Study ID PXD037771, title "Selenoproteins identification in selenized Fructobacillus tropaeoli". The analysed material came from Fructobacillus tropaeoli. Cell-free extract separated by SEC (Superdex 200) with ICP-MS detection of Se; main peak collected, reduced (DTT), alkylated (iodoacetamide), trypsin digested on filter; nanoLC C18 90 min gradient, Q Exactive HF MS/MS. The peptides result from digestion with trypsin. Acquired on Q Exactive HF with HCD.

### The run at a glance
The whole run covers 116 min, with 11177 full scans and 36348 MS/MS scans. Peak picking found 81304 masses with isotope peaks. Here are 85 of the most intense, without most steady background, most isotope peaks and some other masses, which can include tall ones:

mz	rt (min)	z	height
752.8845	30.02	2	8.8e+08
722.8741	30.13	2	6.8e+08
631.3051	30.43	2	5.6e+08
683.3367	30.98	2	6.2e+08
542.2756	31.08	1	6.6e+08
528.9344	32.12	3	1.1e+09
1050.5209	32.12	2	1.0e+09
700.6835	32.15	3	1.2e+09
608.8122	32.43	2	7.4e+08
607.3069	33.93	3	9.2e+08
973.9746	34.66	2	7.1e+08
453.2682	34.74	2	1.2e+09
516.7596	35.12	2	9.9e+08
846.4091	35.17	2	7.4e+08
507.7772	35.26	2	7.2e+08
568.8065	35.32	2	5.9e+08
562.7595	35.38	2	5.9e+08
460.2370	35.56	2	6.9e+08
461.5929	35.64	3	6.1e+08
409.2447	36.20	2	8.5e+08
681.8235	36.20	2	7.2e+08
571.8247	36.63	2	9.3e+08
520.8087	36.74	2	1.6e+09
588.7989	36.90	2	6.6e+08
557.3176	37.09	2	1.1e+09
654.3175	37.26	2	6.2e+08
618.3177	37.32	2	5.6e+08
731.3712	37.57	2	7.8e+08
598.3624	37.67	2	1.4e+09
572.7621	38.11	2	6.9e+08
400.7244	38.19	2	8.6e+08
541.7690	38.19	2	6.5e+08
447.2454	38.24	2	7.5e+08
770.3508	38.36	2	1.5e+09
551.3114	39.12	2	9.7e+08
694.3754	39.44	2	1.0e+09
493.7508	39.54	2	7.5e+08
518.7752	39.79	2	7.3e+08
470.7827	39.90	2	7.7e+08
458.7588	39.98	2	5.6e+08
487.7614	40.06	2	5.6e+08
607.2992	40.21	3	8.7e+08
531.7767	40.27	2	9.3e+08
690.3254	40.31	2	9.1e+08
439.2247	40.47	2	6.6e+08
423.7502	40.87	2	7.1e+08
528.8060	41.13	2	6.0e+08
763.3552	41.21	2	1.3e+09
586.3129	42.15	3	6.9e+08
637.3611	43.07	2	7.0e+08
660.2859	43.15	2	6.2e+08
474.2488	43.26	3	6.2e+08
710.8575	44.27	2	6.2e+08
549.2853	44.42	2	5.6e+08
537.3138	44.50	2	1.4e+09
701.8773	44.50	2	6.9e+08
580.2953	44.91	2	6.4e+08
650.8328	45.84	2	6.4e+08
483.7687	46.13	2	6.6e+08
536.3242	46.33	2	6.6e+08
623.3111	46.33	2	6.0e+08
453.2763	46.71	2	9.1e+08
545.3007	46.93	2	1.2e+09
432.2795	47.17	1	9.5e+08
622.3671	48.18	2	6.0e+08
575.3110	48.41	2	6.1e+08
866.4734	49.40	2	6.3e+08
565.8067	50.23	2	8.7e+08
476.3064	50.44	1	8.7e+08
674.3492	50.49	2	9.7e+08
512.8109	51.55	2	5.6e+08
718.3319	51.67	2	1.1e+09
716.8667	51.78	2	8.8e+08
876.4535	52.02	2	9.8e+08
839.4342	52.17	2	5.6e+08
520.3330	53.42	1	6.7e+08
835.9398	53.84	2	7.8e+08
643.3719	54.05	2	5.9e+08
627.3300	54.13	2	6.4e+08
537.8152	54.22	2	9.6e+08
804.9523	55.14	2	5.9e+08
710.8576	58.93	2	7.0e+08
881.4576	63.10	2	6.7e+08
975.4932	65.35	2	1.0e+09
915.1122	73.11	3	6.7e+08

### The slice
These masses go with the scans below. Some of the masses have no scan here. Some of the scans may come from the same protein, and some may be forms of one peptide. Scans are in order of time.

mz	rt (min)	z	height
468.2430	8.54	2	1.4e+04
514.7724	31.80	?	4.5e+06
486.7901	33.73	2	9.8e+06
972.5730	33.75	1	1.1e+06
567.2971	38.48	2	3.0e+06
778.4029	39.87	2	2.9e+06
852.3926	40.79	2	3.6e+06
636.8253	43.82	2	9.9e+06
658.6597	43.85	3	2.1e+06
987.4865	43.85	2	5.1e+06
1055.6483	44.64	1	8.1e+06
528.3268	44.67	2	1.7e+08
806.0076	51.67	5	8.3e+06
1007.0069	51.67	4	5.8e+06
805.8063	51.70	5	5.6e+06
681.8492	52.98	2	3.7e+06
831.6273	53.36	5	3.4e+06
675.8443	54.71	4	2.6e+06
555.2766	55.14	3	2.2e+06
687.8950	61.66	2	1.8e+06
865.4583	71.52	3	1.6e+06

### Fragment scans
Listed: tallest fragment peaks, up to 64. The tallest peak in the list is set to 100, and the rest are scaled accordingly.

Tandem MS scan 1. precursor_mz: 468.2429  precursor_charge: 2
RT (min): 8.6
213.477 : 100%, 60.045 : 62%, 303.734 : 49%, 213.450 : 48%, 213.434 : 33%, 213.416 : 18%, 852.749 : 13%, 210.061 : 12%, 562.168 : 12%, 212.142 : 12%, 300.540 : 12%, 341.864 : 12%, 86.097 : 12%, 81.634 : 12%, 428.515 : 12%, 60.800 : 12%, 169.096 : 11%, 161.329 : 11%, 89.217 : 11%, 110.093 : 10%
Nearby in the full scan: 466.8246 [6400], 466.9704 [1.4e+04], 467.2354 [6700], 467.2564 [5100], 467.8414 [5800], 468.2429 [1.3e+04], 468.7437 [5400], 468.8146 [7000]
Peak assignments: -
Leading candidate: no reliable match

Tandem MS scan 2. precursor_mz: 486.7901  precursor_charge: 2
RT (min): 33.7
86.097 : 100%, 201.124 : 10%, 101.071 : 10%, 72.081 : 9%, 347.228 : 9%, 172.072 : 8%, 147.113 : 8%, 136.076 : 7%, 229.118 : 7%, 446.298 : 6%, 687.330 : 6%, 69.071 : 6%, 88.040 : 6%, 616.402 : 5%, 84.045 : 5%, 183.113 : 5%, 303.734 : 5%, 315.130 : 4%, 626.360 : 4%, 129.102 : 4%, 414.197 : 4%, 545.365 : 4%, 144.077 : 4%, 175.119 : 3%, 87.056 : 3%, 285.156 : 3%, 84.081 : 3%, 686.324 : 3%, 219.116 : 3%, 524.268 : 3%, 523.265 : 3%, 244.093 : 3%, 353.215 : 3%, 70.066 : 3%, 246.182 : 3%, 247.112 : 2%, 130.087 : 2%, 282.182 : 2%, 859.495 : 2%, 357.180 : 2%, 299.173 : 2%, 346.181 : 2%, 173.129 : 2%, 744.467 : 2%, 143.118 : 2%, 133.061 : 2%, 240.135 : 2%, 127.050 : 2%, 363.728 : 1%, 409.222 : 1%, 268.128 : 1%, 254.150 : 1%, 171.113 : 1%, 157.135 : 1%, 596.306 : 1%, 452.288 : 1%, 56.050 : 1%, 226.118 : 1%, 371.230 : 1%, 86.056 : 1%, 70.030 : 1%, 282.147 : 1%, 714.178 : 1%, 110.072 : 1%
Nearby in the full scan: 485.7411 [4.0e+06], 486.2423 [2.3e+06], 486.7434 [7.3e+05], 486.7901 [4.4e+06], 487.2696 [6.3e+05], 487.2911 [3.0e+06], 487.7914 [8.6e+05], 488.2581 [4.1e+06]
Peak assignments:
72.081 V immonium
84.045 Q-NH3 immonium
84.081 K-NH3 immonium
86.097 L/I immonium
88.040 D immonium
101.071 Q immonium
129.102 y1-H2O
130.087 y1-NH3
143.118 int AV-CO
147.113 y1
171.113 int AV
201.124 a2
229.118 b2
244.093 int DQ
246.182 y2
299.173 int QAV
315.130 int DQA
347.228 y3
357.180 b3
363.728 y7-H2O 2+
371.230 int AVVT
414.197 int DQAV
446.298 y4
545.365 y5
616.402 y6
626.360 b6
744.467 y7
859.495 y8
Leading candidate: IDQAVVTVK
Probability correct: 0.99
Lower-ranked matches: none
Further peaks fit a co-eluting peptide: NGLYNAYR, 2+, precursor 485.74. Ions: b2 172.072, y1 175.119, b3 285.156, y3 409.222, y4 523.265, y5 686.324

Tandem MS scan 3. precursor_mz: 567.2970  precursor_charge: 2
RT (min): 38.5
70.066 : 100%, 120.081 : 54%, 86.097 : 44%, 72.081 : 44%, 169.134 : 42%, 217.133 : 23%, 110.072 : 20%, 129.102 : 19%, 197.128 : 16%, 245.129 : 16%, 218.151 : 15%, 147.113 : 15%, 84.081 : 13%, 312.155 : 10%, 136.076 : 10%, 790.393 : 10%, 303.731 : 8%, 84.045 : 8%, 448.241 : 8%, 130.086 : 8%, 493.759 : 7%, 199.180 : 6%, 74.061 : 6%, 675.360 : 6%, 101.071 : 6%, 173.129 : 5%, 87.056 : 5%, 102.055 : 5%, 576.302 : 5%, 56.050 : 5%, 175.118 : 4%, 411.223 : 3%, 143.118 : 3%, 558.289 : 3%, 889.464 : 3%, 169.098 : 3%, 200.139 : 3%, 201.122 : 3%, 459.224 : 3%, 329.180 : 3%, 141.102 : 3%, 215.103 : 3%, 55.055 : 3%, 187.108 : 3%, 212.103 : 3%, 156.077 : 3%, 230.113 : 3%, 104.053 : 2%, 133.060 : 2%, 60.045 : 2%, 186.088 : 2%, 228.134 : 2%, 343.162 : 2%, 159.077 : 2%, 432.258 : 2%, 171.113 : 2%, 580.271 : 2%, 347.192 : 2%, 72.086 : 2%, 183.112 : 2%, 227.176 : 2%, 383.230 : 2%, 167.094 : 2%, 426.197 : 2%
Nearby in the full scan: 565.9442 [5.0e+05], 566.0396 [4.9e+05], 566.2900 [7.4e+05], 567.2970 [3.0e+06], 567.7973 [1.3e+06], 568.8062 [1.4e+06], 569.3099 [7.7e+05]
Peak assignments:
70.066 P immonium
72.081 V immonium
74.061 T immonium
84.045 E-H2O immonium
84.081 K-NH3 immonium
101.071 Q immonium
102.055 E immonium
120.081 F immonium
129.102 y1-H2O
130.086 y1-NH3
147.113 y1
169.134 int PV-CO
187.108 int VD-CO
197.128 int PV
200.139 y2-H2O
201.122 y2-NH3
212.103 int QT-H2O
215.103 int VD
217.133 a2
218.151 y2
228.134 int VQ
230.113 int QT
245.129 b2
312.155 int PVD
329.180 y3-H2O
343.162 int DVQ
347.192 y3
411.223 int PVDV
448.241 y4
459.224 b4
493.759 y9 2+
558.289 b5
576.302 y5
675.360 y6
790.393 y7
889.464 y8
Leading candidate: FPVDVQTEAK
Probability correct: 0.99
Lower-ranked matches: none

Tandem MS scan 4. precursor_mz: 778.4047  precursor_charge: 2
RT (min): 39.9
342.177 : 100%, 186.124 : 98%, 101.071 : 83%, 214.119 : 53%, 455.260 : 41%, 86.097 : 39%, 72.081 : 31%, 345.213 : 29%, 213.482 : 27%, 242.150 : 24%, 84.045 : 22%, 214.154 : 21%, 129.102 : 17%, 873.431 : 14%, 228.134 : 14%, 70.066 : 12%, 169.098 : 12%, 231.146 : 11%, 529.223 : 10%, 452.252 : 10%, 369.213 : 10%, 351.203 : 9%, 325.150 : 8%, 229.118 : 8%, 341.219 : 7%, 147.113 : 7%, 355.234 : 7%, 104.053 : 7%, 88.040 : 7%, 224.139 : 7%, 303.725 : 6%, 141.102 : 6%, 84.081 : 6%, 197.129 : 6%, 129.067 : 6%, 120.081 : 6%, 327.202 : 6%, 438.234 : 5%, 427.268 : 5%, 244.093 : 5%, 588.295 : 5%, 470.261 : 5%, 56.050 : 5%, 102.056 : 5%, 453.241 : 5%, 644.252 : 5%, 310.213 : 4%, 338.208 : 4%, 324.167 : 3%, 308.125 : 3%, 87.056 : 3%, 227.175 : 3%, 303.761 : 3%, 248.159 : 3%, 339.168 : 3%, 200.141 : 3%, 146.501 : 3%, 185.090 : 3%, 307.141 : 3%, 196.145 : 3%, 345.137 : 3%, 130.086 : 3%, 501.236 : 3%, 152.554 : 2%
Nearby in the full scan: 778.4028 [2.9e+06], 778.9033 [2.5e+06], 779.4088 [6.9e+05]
Peak assignments:
70.066 P immonium
72.081 V immonium
84.045 E-H2O immonium
84.081 K-NH3 immonium
86.097 L/I immonium
87.056 a1
88.040 D immonium
101.071 Q immonium
102.056 E immonium
129.102 y1-H2O
130.086 y1-NH3
147.113 y1
185.090 int PS
186.124 a2
200.141 int VQ-CO
214.119 b2
214.154 int QL-CO
227.175 int LI
228.134 int VQ
229.118 int ID
242.150 int QL
244.093 int NE
248.159 y2
324.167 b3-H2O
325.150 b3-NH3
327.202 y3-H2O
341.219 int VQL
342.177 b3
345.137 int TNE
345.213 y3
355.234 int QLI
427.268 a4
438.234 b4-NH3
455.260 b4
470.261 int QLID
529.223 int PSTNE
588.295 y5
873.431 y8
Leading candidate: NVQLIDPSTNEPTK
Probability correct: 0.99
Lower-ranked matches: none

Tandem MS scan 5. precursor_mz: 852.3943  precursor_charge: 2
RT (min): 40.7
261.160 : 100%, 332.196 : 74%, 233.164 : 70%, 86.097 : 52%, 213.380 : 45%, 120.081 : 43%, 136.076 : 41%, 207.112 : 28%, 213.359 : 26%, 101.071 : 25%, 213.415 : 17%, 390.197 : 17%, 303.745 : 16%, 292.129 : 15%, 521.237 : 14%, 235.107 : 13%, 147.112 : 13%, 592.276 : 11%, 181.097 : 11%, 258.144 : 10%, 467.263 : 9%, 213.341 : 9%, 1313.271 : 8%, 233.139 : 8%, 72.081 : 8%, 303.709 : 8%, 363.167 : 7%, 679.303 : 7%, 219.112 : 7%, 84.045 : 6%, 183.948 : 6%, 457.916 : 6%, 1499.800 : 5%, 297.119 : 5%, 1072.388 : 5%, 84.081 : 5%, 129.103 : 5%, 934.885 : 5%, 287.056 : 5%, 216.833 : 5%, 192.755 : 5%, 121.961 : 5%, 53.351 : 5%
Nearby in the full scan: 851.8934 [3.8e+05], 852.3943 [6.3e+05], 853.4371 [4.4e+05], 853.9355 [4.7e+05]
Peak assignments:
84.045 E-H2O immonium
84.081 K-NH3 immonium
86.097 L/I immonium
101.071 Q immonium
120.081 F immonium
129.103 y1-H2O
136.076 Y immonium
147.112 y1
207.112 int AY-CO
219.112 int FA
233.164 a2
235.107 int AY
258.144 y2-H2O
261.160 b2
292.129 int YQ
332.196 b3
363.167 int AYQ
390.197 y3
521.237 y4
592.276 y5
679.303 y6
Leading candidate: LFAYQGQDTSAMNEK isolated at M+1
Probability correct: 0.99
Lower-ranked matches: none

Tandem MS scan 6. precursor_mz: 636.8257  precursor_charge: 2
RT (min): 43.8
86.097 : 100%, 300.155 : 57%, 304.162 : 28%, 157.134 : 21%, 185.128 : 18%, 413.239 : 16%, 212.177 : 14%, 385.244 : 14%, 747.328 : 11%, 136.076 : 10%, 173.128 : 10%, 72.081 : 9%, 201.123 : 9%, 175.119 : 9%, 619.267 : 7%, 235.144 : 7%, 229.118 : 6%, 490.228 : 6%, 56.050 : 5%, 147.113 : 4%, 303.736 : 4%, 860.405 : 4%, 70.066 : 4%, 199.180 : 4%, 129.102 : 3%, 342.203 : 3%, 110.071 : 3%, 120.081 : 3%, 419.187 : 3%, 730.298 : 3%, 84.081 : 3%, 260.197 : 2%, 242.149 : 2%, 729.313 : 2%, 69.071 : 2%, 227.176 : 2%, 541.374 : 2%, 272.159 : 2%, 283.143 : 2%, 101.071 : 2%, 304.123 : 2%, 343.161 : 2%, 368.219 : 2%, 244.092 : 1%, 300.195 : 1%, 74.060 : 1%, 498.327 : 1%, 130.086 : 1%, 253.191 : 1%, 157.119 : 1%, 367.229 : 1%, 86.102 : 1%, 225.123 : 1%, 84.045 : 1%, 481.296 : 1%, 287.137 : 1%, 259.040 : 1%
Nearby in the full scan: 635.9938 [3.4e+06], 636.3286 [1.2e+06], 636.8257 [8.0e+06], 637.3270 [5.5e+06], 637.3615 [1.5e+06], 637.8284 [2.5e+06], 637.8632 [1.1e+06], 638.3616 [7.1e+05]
Peak assignments:
84.045 E-H2O immonium
86.097 L/I immonium
101.071 Q immonium
157.134 a2
175.119 y1
185.128 b2
199.180 int LI-CO
201.123 int DL-CO
227.176 int LI
229.118 int DL
242.149 int IQ
272.159 a3
287.137 y2-NH3
300.155 b3
304.162 y2
342.203 int DLI
385.244 a4
413.239 b4
419.187 y3
490.228 y4
619.267 y5
729.313 y6-H2O
730.298 y6-NH3
747.328 y6
860.405 y7
Leading candidate: IADLIQEADER
Probability correct: 0.99
Lower-ranked matches: none

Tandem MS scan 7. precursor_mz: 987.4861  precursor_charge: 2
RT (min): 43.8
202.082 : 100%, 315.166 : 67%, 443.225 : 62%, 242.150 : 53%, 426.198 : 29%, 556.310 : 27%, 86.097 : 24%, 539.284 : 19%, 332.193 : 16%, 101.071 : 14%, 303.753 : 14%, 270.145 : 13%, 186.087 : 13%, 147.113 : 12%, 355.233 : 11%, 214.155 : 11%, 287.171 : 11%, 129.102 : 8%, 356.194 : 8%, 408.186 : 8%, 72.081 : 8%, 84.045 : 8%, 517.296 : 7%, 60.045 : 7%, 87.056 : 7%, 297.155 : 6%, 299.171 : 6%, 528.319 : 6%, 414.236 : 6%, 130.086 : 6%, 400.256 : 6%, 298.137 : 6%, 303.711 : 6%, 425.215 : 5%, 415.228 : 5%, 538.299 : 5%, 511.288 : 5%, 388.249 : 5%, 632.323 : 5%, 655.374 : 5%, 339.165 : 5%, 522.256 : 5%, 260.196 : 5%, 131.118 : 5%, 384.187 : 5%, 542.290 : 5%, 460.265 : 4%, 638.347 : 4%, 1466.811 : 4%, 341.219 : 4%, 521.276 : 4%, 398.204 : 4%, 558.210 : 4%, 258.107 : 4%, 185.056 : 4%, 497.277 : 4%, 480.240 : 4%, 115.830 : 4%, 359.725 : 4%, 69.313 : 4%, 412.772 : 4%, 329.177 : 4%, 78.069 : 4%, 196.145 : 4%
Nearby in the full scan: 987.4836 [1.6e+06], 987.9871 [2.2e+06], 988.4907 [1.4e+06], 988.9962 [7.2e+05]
Peak assignments:
60.045 a1
72.081 V immonium
84.045 E-H2O immonium
86.097 L/I immonium
87.056 N immonium
101.071 Q immonium
129.102 y1-H2O
130.086 y1-NH3
147.113 y1
185.056 b2-NH3
202.082 b2
214.155 int LQ-CO
242.150 int LQ
258.107 int EQ
260.196 y2
287.171 a3
297.155 b3-H2O
298.137 b3-NH3
315.166 b3
341.219 int QIV
355.233 int LQI
356.194 int NLQ
388.249 y3
415.228 a4
425.215 b4-H2O
426.198 b4-NH3
443.225 b4
517.296 y4
538.299 b5-H2O
539.284 b5-NH3
556.310 b5
632.323 y5
638.347 b6-NH3
655.374 b6
Leading candidate: SNLQIVTSGPETDDEQIK
Probability correct: 0.99
Lower-ranked matches: none

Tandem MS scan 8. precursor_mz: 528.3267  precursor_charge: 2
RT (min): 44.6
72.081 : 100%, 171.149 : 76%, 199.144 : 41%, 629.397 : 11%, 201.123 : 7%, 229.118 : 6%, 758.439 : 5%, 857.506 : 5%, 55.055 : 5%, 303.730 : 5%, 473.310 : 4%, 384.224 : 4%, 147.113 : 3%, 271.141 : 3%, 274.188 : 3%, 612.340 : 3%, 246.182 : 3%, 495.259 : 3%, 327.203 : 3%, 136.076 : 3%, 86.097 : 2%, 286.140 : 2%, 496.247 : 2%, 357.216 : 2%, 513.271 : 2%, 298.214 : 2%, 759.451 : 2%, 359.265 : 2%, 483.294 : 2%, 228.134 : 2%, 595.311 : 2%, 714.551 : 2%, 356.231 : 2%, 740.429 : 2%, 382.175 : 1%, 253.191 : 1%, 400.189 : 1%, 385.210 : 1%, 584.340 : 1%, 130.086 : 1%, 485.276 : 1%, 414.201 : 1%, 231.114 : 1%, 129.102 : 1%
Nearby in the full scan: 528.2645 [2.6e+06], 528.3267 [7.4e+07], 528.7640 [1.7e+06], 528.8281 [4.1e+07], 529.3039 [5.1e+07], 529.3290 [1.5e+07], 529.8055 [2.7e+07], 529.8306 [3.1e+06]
Peak assignments:
72.081 V immonium
86.097 L/I immonium
129.102 y1-H2O
130.086 y1-NH3
147.113 y1
171.149 a2
199.144 b2
201.123 int VE-CO
228.134 int NL
229.118 int VE
246.182 y2
271.141 int GVN
286.140 int VEG
298.214 b3
327.203 int VNL
359.265 y3
384.224 int GVNL
385.210 int VVEG
473.310 y4
629.397 y6
740.429 y7-H2O
758.439 y7
857.506 y8
Leading candidate: VVVEGVNLVK
Probability correct: 0.99
Lower-ranked matches: none

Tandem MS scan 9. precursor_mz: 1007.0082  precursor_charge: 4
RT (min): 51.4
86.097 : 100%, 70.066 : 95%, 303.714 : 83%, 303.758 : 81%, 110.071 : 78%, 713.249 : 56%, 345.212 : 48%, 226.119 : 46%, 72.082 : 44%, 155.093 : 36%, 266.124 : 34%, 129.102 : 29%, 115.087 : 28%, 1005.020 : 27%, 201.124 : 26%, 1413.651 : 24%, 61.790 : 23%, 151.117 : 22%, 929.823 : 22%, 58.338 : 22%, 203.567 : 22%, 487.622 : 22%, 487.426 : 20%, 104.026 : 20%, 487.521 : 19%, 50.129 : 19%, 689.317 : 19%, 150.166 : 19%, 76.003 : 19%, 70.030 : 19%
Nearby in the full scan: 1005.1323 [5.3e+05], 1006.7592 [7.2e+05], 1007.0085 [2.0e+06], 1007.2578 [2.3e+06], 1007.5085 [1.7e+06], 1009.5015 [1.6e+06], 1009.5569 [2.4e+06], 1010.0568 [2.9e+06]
Peak assignments: -
Leading candidate: no reliable match

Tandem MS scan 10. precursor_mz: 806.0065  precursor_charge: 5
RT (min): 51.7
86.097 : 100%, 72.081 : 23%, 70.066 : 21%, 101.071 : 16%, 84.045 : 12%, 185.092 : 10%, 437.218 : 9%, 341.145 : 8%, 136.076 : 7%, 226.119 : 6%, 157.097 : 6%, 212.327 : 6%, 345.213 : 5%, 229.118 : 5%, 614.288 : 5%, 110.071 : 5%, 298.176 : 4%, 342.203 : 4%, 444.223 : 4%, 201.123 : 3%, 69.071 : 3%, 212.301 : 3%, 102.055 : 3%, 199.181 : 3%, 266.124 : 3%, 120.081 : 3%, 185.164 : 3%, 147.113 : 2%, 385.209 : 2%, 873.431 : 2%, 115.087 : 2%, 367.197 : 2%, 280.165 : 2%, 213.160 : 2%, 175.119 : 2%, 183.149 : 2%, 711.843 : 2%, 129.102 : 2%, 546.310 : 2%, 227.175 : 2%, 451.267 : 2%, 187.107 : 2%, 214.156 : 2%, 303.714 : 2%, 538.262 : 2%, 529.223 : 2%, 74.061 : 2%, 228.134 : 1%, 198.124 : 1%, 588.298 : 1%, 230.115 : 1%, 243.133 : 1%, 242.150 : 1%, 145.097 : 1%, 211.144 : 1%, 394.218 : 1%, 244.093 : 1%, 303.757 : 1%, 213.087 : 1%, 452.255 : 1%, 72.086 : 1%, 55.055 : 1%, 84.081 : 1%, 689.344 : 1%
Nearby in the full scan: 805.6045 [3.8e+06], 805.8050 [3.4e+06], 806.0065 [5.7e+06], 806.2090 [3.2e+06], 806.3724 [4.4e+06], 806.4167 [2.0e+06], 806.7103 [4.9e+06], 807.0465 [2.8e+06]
Peak assignments:
70.066 P immonium
72.081 V immonium
74.061 y1 2+
84.045 E-H2O immonium
84.081 K-NH3 immonium
86.097 L/I immonium
101.071 Q immonium
102.055 E immonium
110.071 H immonium
129.102 y1-H2O
136.076 Y immonium
147.113 y1
157.097 int GV
183.149 int PI-CO
185.092 int PS
185.164 int VI-CO
198.124 int PQ-CO
199.181 int LI-CO
211.144 int PI
213.087 int DP
213.160 int VI
214.156 int QL-CO
226.119 int PQ
227.175 int LI
228.134 int VQ
229.118 y4-NH3 2+
242.150 int QL
243.133 int IE
244.093 int NE
266.124 b2
341.145 int NEP
342.203 int IDI
345.213 y3
385.209 int GVID
394.218 b3
437.218 y8 2+
529.223 int PSTNE
588.298 y5
689.344 y6
711.843 b13 2+
873.431 y8
Leading candidate: HQKPSNEYPQGGVIDIEAPIHASNVQLIDPSTNEPTK isolated at M+2
Probability correct: 0.40
Lower-ranked matches: HQKPSNEYPQGGVIDIEAPIHASN[Deamidated]VQLIDPSTNEPTK isolated at M+1 (0.15)
The 1 Da shift has two readings: isotope or deamidation.

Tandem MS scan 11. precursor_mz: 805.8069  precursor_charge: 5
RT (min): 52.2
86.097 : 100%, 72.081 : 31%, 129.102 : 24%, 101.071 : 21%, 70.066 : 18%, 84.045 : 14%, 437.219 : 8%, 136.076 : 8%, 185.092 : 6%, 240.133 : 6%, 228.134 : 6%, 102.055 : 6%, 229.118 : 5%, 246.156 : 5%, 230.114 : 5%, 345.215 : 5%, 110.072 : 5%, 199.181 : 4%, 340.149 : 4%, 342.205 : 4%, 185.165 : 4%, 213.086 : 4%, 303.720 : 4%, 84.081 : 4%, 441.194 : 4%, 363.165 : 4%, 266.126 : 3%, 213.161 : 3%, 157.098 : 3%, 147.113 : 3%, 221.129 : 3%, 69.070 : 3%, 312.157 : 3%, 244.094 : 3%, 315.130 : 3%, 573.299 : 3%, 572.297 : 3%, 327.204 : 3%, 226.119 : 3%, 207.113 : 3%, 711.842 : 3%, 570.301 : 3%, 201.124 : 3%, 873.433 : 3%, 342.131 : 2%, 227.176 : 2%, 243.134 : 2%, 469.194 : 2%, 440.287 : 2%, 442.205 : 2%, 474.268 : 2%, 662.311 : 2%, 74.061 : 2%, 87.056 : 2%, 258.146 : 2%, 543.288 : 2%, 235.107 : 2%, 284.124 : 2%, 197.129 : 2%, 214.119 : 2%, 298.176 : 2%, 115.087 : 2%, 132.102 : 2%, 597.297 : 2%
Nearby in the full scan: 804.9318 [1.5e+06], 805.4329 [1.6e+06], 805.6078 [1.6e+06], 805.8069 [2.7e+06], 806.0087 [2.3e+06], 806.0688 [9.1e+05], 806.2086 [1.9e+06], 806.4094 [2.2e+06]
Peak assignments:
70.066 P immonium
72.081 V immonium
74.061 y1 2+
84.045 E-H2O immonium
84.081 K-NH3 immonium
86.097 L/I immonium
87.056 N immonium
101.071 Q immonium
102.055 E immonium
110.072 H immonium
129.102 y1-H2O
136.076 Y immonium
147.113 y1
157.098 int GV
185.092 int PS
185.165 int VI-CO
199.181 int LI-CO
213.086 int DP
213.161 int VI
214.119 int NV
226.119 int PQ
227.176 int LI
228.134 int VQ
229.118 y4-NH3 2+
243.134 int IE
244.094 int NE
266.126 b2
327.204 y3-H2O
342.205 int IDI
345.215 y3
437.219 y8 2+
662.311 b12 2+
711.842 b13 2+
873.433 y8
Leading candidate: HQKPSNEYPQGGVIDIEAPIHASNVQLIDPSTNEPTK isolated at M+1
Probability correct: 0.55
Lower-ranked matches: none

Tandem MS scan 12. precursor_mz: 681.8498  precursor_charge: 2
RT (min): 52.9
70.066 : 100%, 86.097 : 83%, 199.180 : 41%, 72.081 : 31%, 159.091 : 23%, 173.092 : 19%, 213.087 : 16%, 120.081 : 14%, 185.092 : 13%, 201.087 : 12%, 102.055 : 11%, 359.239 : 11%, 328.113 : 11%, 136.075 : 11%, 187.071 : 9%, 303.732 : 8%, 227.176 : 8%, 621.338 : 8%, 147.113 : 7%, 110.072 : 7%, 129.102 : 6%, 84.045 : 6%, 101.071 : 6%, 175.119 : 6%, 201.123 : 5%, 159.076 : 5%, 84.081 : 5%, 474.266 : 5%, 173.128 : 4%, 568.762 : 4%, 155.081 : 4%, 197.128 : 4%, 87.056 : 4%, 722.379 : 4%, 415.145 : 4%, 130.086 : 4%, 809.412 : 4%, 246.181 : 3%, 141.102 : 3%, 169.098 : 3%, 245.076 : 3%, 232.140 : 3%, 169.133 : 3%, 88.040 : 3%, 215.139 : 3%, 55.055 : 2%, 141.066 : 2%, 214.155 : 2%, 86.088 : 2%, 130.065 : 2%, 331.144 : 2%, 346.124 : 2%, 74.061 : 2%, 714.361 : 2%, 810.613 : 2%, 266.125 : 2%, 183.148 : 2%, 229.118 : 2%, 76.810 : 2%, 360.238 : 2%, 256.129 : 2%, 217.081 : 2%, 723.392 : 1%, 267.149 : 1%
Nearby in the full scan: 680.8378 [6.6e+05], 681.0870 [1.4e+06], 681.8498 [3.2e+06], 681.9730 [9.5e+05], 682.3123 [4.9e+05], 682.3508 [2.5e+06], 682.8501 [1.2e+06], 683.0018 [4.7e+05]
Peak assignments:
70.066 P immonium
74.061 T immonium
86.097 L/I immonium
88.040 D immonium
120.081 F immonium
159.076 int DA-CO
175.119 y1
185.092 int PD-CO
187.071 int DA
199.180 a2
213.087 int PD
227.176 b2
328.113 int PDD
359.239 y3
415.145 int PDDS
474.266 y4
568.762 y10 2+
621.338 y5
722.379 y6
809.412 y7
Leading candidate: LIPDDSTFDALR
Probability correct: 0.75
Lower-ranked matches: none

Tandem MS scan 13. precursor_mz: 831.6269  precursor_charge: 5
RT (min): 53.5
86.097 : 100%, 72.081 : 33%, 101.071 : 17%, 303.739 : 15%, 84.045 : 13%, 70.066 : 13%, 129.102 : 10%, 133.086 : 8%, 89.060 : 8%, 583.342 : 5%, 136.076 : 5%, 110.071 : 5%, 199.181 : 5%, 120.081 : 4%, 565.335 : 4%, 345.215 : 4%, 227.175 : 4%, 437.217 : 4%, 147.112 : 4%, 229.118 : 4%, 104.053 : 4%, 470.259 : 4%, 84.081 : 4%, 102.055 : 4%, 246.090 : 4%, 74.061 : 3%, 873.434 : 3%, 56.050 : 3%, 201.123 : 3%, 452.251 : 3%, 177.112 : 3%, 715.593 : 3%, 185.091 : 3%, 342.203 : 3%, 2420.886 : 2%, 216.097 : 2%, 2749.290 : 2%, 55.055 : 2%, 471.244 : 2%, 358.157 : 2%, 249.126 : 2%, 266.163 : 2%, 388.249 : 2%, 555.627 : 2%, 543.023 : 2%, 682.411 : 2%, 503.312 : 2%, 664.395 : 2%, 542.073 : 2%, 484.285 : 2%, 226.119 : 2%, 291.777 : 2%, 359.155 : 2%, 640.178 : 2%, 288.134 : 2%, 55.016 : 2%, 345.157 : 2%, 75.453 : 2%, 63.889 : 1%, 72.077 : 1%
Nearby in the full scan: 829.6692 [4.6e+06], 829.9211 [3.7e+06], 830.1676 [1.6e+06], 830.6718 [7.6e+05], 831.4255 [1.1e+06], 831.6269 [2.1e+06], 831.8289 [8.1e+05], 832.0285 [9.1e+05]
Peak assignments:
70.066 P immonium
72.081 V immonium
74.061 y1 2+
84.045 E-H2O immonium
84.081 K-NH3 immonium
86.097 L/I immonium
101.071 Q immonium
102.055 E immonium
110.071 H immonium
129.102 y1-H2O
136.076 Y immonium
147.112 y1
185.091 int PS
199.181 int LI-CO
216.097 int TN
226.119 int PQ
227.175 int LI
229.118 y4-NH3 2+
266.163 b2
342.203 int IDI
345.215 y3
437.217 y8 2+
471.244 int IDIE
873.434 y8
Leading candidate: KHQKPSNEYPQGGVIDIEAPIHASNVQLIDPSTNEPTK isolated at M+2
Probability correct: 0.55
Lower-ranked matches: none

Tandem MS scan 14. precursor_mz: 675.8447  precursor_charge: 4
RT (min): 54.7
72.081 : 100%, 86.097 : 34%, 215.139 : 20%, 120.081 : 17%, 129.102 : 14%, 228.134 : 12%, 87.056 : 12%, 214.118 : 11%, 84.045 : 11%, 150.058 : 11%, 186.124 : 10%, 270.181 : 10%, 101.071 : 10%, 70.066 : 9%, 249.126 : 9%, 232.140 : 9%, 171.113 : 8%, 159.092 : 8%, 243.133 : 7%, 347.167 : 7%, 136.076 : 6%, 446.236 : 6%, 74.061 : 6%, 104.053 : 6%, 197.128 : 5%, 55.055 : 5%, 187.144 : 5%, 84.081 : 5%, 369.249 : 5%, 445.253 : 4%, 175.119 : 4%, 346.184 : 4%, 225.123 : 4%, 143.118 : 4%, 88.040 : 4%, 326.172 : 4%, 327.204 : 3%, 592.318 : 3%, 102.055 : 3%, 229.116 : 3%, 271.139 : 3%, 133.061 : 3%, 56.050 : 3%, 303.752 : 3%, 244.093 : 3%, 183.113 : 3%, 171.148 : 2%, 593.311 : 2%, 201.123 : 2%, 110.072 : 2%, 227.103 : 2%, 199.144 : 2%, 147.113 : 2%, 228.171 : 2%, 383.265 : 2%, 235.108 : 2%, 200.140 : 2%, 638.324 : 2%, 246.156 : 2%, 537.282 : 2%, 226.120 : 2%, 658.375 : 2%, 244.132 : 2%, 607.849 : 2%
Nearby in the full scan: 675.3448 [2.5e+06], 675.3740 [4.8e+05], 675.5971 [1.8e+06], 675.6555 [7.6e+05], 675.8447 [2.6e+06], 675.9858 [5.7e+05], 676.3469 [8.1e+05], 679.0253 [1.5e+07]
Peak assignments: -
Leading candidate: none found

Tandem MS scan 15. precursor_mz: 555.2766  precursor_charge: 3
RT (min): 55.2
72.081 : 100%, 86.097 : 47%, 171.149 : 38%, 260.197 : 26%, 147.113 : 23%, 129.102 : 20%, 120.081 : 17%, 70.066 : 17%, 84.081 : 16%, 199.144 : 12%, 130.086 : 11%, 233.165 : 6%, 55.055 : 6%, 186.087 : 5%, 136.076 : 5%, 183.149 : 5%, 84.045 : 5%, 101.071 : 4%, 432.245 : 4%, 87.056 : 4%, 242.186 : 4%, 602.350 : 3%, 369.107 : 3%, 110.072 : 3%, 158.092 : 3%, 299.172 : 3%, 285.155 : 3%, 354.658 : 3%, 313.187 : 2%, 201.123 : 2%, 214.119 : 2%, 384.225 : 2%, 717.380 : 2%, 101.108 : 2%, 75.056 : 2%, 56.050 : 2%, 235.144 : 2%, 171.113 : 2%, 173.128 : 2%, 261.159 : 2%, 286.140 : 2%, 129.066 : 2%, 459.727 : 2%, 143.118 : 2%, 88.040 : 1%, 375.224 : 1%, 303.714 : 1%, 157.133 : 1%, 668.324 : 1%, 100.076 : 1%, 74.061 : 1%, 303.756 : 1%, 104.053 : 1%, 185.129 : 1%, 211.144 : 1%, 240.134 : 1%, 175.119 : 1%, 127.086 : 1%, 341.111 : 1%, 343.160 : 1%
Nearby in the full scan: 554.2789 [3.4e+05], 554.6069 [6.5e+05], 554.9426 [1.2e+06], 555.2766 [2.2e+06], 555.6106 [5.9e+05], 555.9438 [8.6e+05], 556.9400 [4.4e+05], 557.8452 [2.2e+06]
Peak assignments: -
Leading candidate: unassigned

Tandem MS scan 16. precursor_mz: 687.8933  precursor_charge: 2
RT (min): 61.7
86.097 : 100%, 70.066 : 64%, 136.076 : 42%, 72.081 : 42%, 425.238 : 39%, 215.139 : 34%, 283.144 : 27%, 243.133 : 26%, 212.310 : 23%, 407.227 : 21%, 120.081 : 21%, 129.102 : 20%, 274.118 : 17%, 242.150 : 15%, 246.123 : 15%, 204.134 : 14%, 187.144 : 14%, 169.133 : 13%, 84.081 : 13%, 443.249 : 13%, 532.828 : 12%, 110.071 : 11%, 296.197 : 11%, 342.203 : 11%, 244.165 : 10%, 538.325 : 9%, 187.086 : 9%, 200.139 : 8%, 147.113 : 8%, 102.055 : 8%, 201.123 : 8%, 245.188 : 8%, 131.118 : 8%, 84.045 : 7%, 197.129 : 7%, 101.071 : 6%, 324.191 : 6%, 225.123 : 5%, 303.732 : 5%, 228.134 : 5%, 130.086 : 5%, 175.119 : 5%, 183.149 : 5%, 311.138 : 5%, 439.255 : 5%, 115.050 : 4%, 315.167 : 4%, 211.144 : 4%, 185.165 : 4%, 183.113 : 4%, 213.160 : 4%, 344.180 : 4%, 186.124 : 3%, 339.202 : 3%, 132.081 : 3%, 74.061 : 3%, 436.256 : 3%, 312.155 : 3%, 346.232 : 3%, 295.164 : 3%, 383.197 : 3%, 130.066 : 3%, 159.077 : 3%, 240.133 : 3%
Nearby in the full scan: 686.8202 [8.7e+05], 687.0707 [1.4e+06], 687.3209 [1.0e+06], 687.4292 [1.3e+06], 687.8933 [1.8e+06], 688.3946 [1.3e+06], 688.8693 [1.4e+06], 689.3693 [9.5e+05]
Peak assignments: -
Leading candidate: no confident match

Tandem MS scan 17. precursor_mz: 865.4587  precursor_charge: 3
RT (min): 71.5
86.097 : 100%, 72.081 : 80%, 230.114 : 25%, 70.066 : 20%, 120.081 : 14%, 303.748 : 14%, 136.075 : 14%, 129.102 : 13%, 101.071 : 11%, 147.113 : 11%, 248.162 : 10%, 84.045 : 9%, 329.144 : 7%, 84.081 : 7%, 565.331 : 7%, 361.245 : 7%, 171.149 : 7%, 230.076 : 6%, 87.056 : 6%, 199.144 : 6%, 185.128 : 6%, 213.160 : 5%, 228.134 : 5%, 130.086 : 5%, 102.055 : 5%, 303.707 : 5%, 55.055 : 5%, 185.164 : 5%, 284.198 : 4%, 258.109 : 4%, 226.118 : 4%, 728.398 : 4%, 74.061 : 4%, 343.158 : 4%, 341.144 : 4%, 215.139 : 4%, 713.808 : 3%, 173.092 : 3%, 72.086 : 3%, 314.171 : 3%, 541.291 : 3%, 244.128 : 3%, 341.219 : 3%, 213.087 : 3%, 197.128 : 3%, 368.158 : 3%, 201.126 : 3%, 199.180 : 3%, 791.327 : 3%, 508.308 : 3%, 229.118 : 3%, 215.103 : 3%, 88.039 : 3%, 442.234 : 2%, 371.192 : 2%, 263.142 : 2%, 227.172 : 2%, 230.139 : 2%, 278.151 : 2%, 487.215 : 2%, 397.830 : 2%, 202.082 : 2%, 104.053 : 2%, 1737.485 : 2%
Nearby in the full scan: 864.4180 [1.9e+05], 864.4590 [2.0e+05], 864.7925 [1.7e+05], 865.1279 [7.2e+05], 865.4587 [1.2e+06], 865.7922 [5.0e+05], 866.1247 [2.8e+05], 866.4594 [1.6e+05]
Peak assignments:
72.081 V immonium
74.061 y1 2+
84.045 E-H2O immonium
84.081 K-NH3 immonium
86.097 L/I immonium
87.056 N immonium
88.039 a1
101.071 Q immonium
102.055 E immonium
120.081 F immonium
129.102 y1-H2O
130.086 y1-NH3
136.075 Y immonium
147.113 y1
171.149 int VV-CO
185.164 int LV-CO
197.128 int LT-H2O
199.144 int VV
202.082 int DN-CO
213.160 int LV
215.103 int VD
215.139 int LT
226.118 b2-H2O
228.134 int NL
230.076 int DN
230.114 int QE-CO
244.128 b2
248.162 y2
258.109 int QE
314.171 int VVD
329.144 int VDN
341.144 b3-H2O
341.219 int QLV
343.158 int DNL
361.245 y3
368.158 int YGF
371.192 int EQL
487.215 b4
508.308 y4
565.331 y5
728.398 y6
Leading candidate: DKDQQEQLVVDNLLVQYGFLTK isolated at M+1
Probability correct: 0.85
Lower-ranked matches: none

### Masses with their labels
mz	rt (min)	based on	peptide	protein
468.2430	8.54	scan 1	unlabelled	-
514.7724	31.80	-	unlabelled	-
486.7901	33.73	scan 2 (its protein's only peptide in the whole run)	IDQAVVTVK	Adenine-specific DNA N6-methylase (YtxK) (A0ABM9MZP2) (rests on one peptide)
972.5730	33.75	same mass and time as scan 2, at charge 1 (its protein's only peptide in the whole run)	IDQAVVTVK	Adenine-specific DNA N6-methylase (YtxK) (A0ABM9MZP2) (rests on one peptide)
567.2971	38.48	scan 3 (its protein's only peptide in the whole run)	FPVDVQTEAK	fnr (rests on one peptide)
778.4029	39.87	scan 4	NVQLIDPSTNEPTK	rplX
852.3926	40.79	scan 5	LFAYQGQDTSAMNEK isolated at M+1	Cardiolipin synthase (A0A3F3HD44)
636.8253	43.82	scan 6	IADLIQEADER	Cardiolipin synthase (A0A3F3HD44)
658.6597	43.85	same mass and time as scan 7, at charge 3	SNLQIVTSGPETDDEQIK	Cardiolipin synthase (A0A3F3HD44)
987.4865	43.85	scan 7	SNLQIVTSGPETDDEQIK	Cardiolipin synthase (A0A3F3HD44)
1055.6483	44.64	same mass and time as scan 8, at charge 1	VVVEGVNLVK	rplX
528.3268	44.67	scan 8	VVVEGVNLVK	rplX
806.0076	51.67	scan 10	HQKPSNEYPQGGVIDIEAPIHASNVQLIDPSTNEPTK isolated at M+2 (only a guess)	rplX, if the peptide is right
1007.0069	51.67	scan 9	unlabelled	-
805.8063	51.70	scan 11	HQKPSNEYPQGGVIDIEAPIHASNVQLIDPSTNEPTK isolated at M+1 (uncertain)	rplX, if the peptide is right
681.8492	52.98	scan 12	LIPDDSTFDALR (uncertain)	Cardiolipin synthase (A0A3F3HD44), if the peptide is right
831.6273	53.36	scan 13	KHQKPSNEYPQGGVIDIEAPIHASNVQLIDPSTNEPTK isolated at M+2 (uncertain)	rplX, if the peptide is right
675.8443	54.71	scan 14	unlabelled	-
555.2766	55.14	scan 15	unlabelled	-
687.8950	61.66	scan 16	unlabelled	-
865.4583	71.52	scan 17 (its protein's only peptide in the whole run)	DKDQQEQLVVDNLLVQYGFLTK isolated at M+1	fnr (rests on one peptide)

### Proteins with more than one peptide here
- Scans 3 and 17: 2 peptides of Ferredoxin--NADP reductase (fnr, A0A3F3HHK3). These scans cover residues 77-86 and 230-251 of its 331 residues.
- Scans 4 and 8: 2 peptides of Large ribosomal subunit protein uL24 (rplX, A0A3F3H012). These scans cover residues 33-42 and 67-80 of its 102 residues. Scans 10, 11 and 13 may belong here too.
- Scans 5, 6 and 7: 3 peptides of Cardiolipin synthase (FTRO_0012500, A0A3F3HD44). These scans cover residues 60-85 and 310-327 of its 490 residues. Scan 12 may belong here too.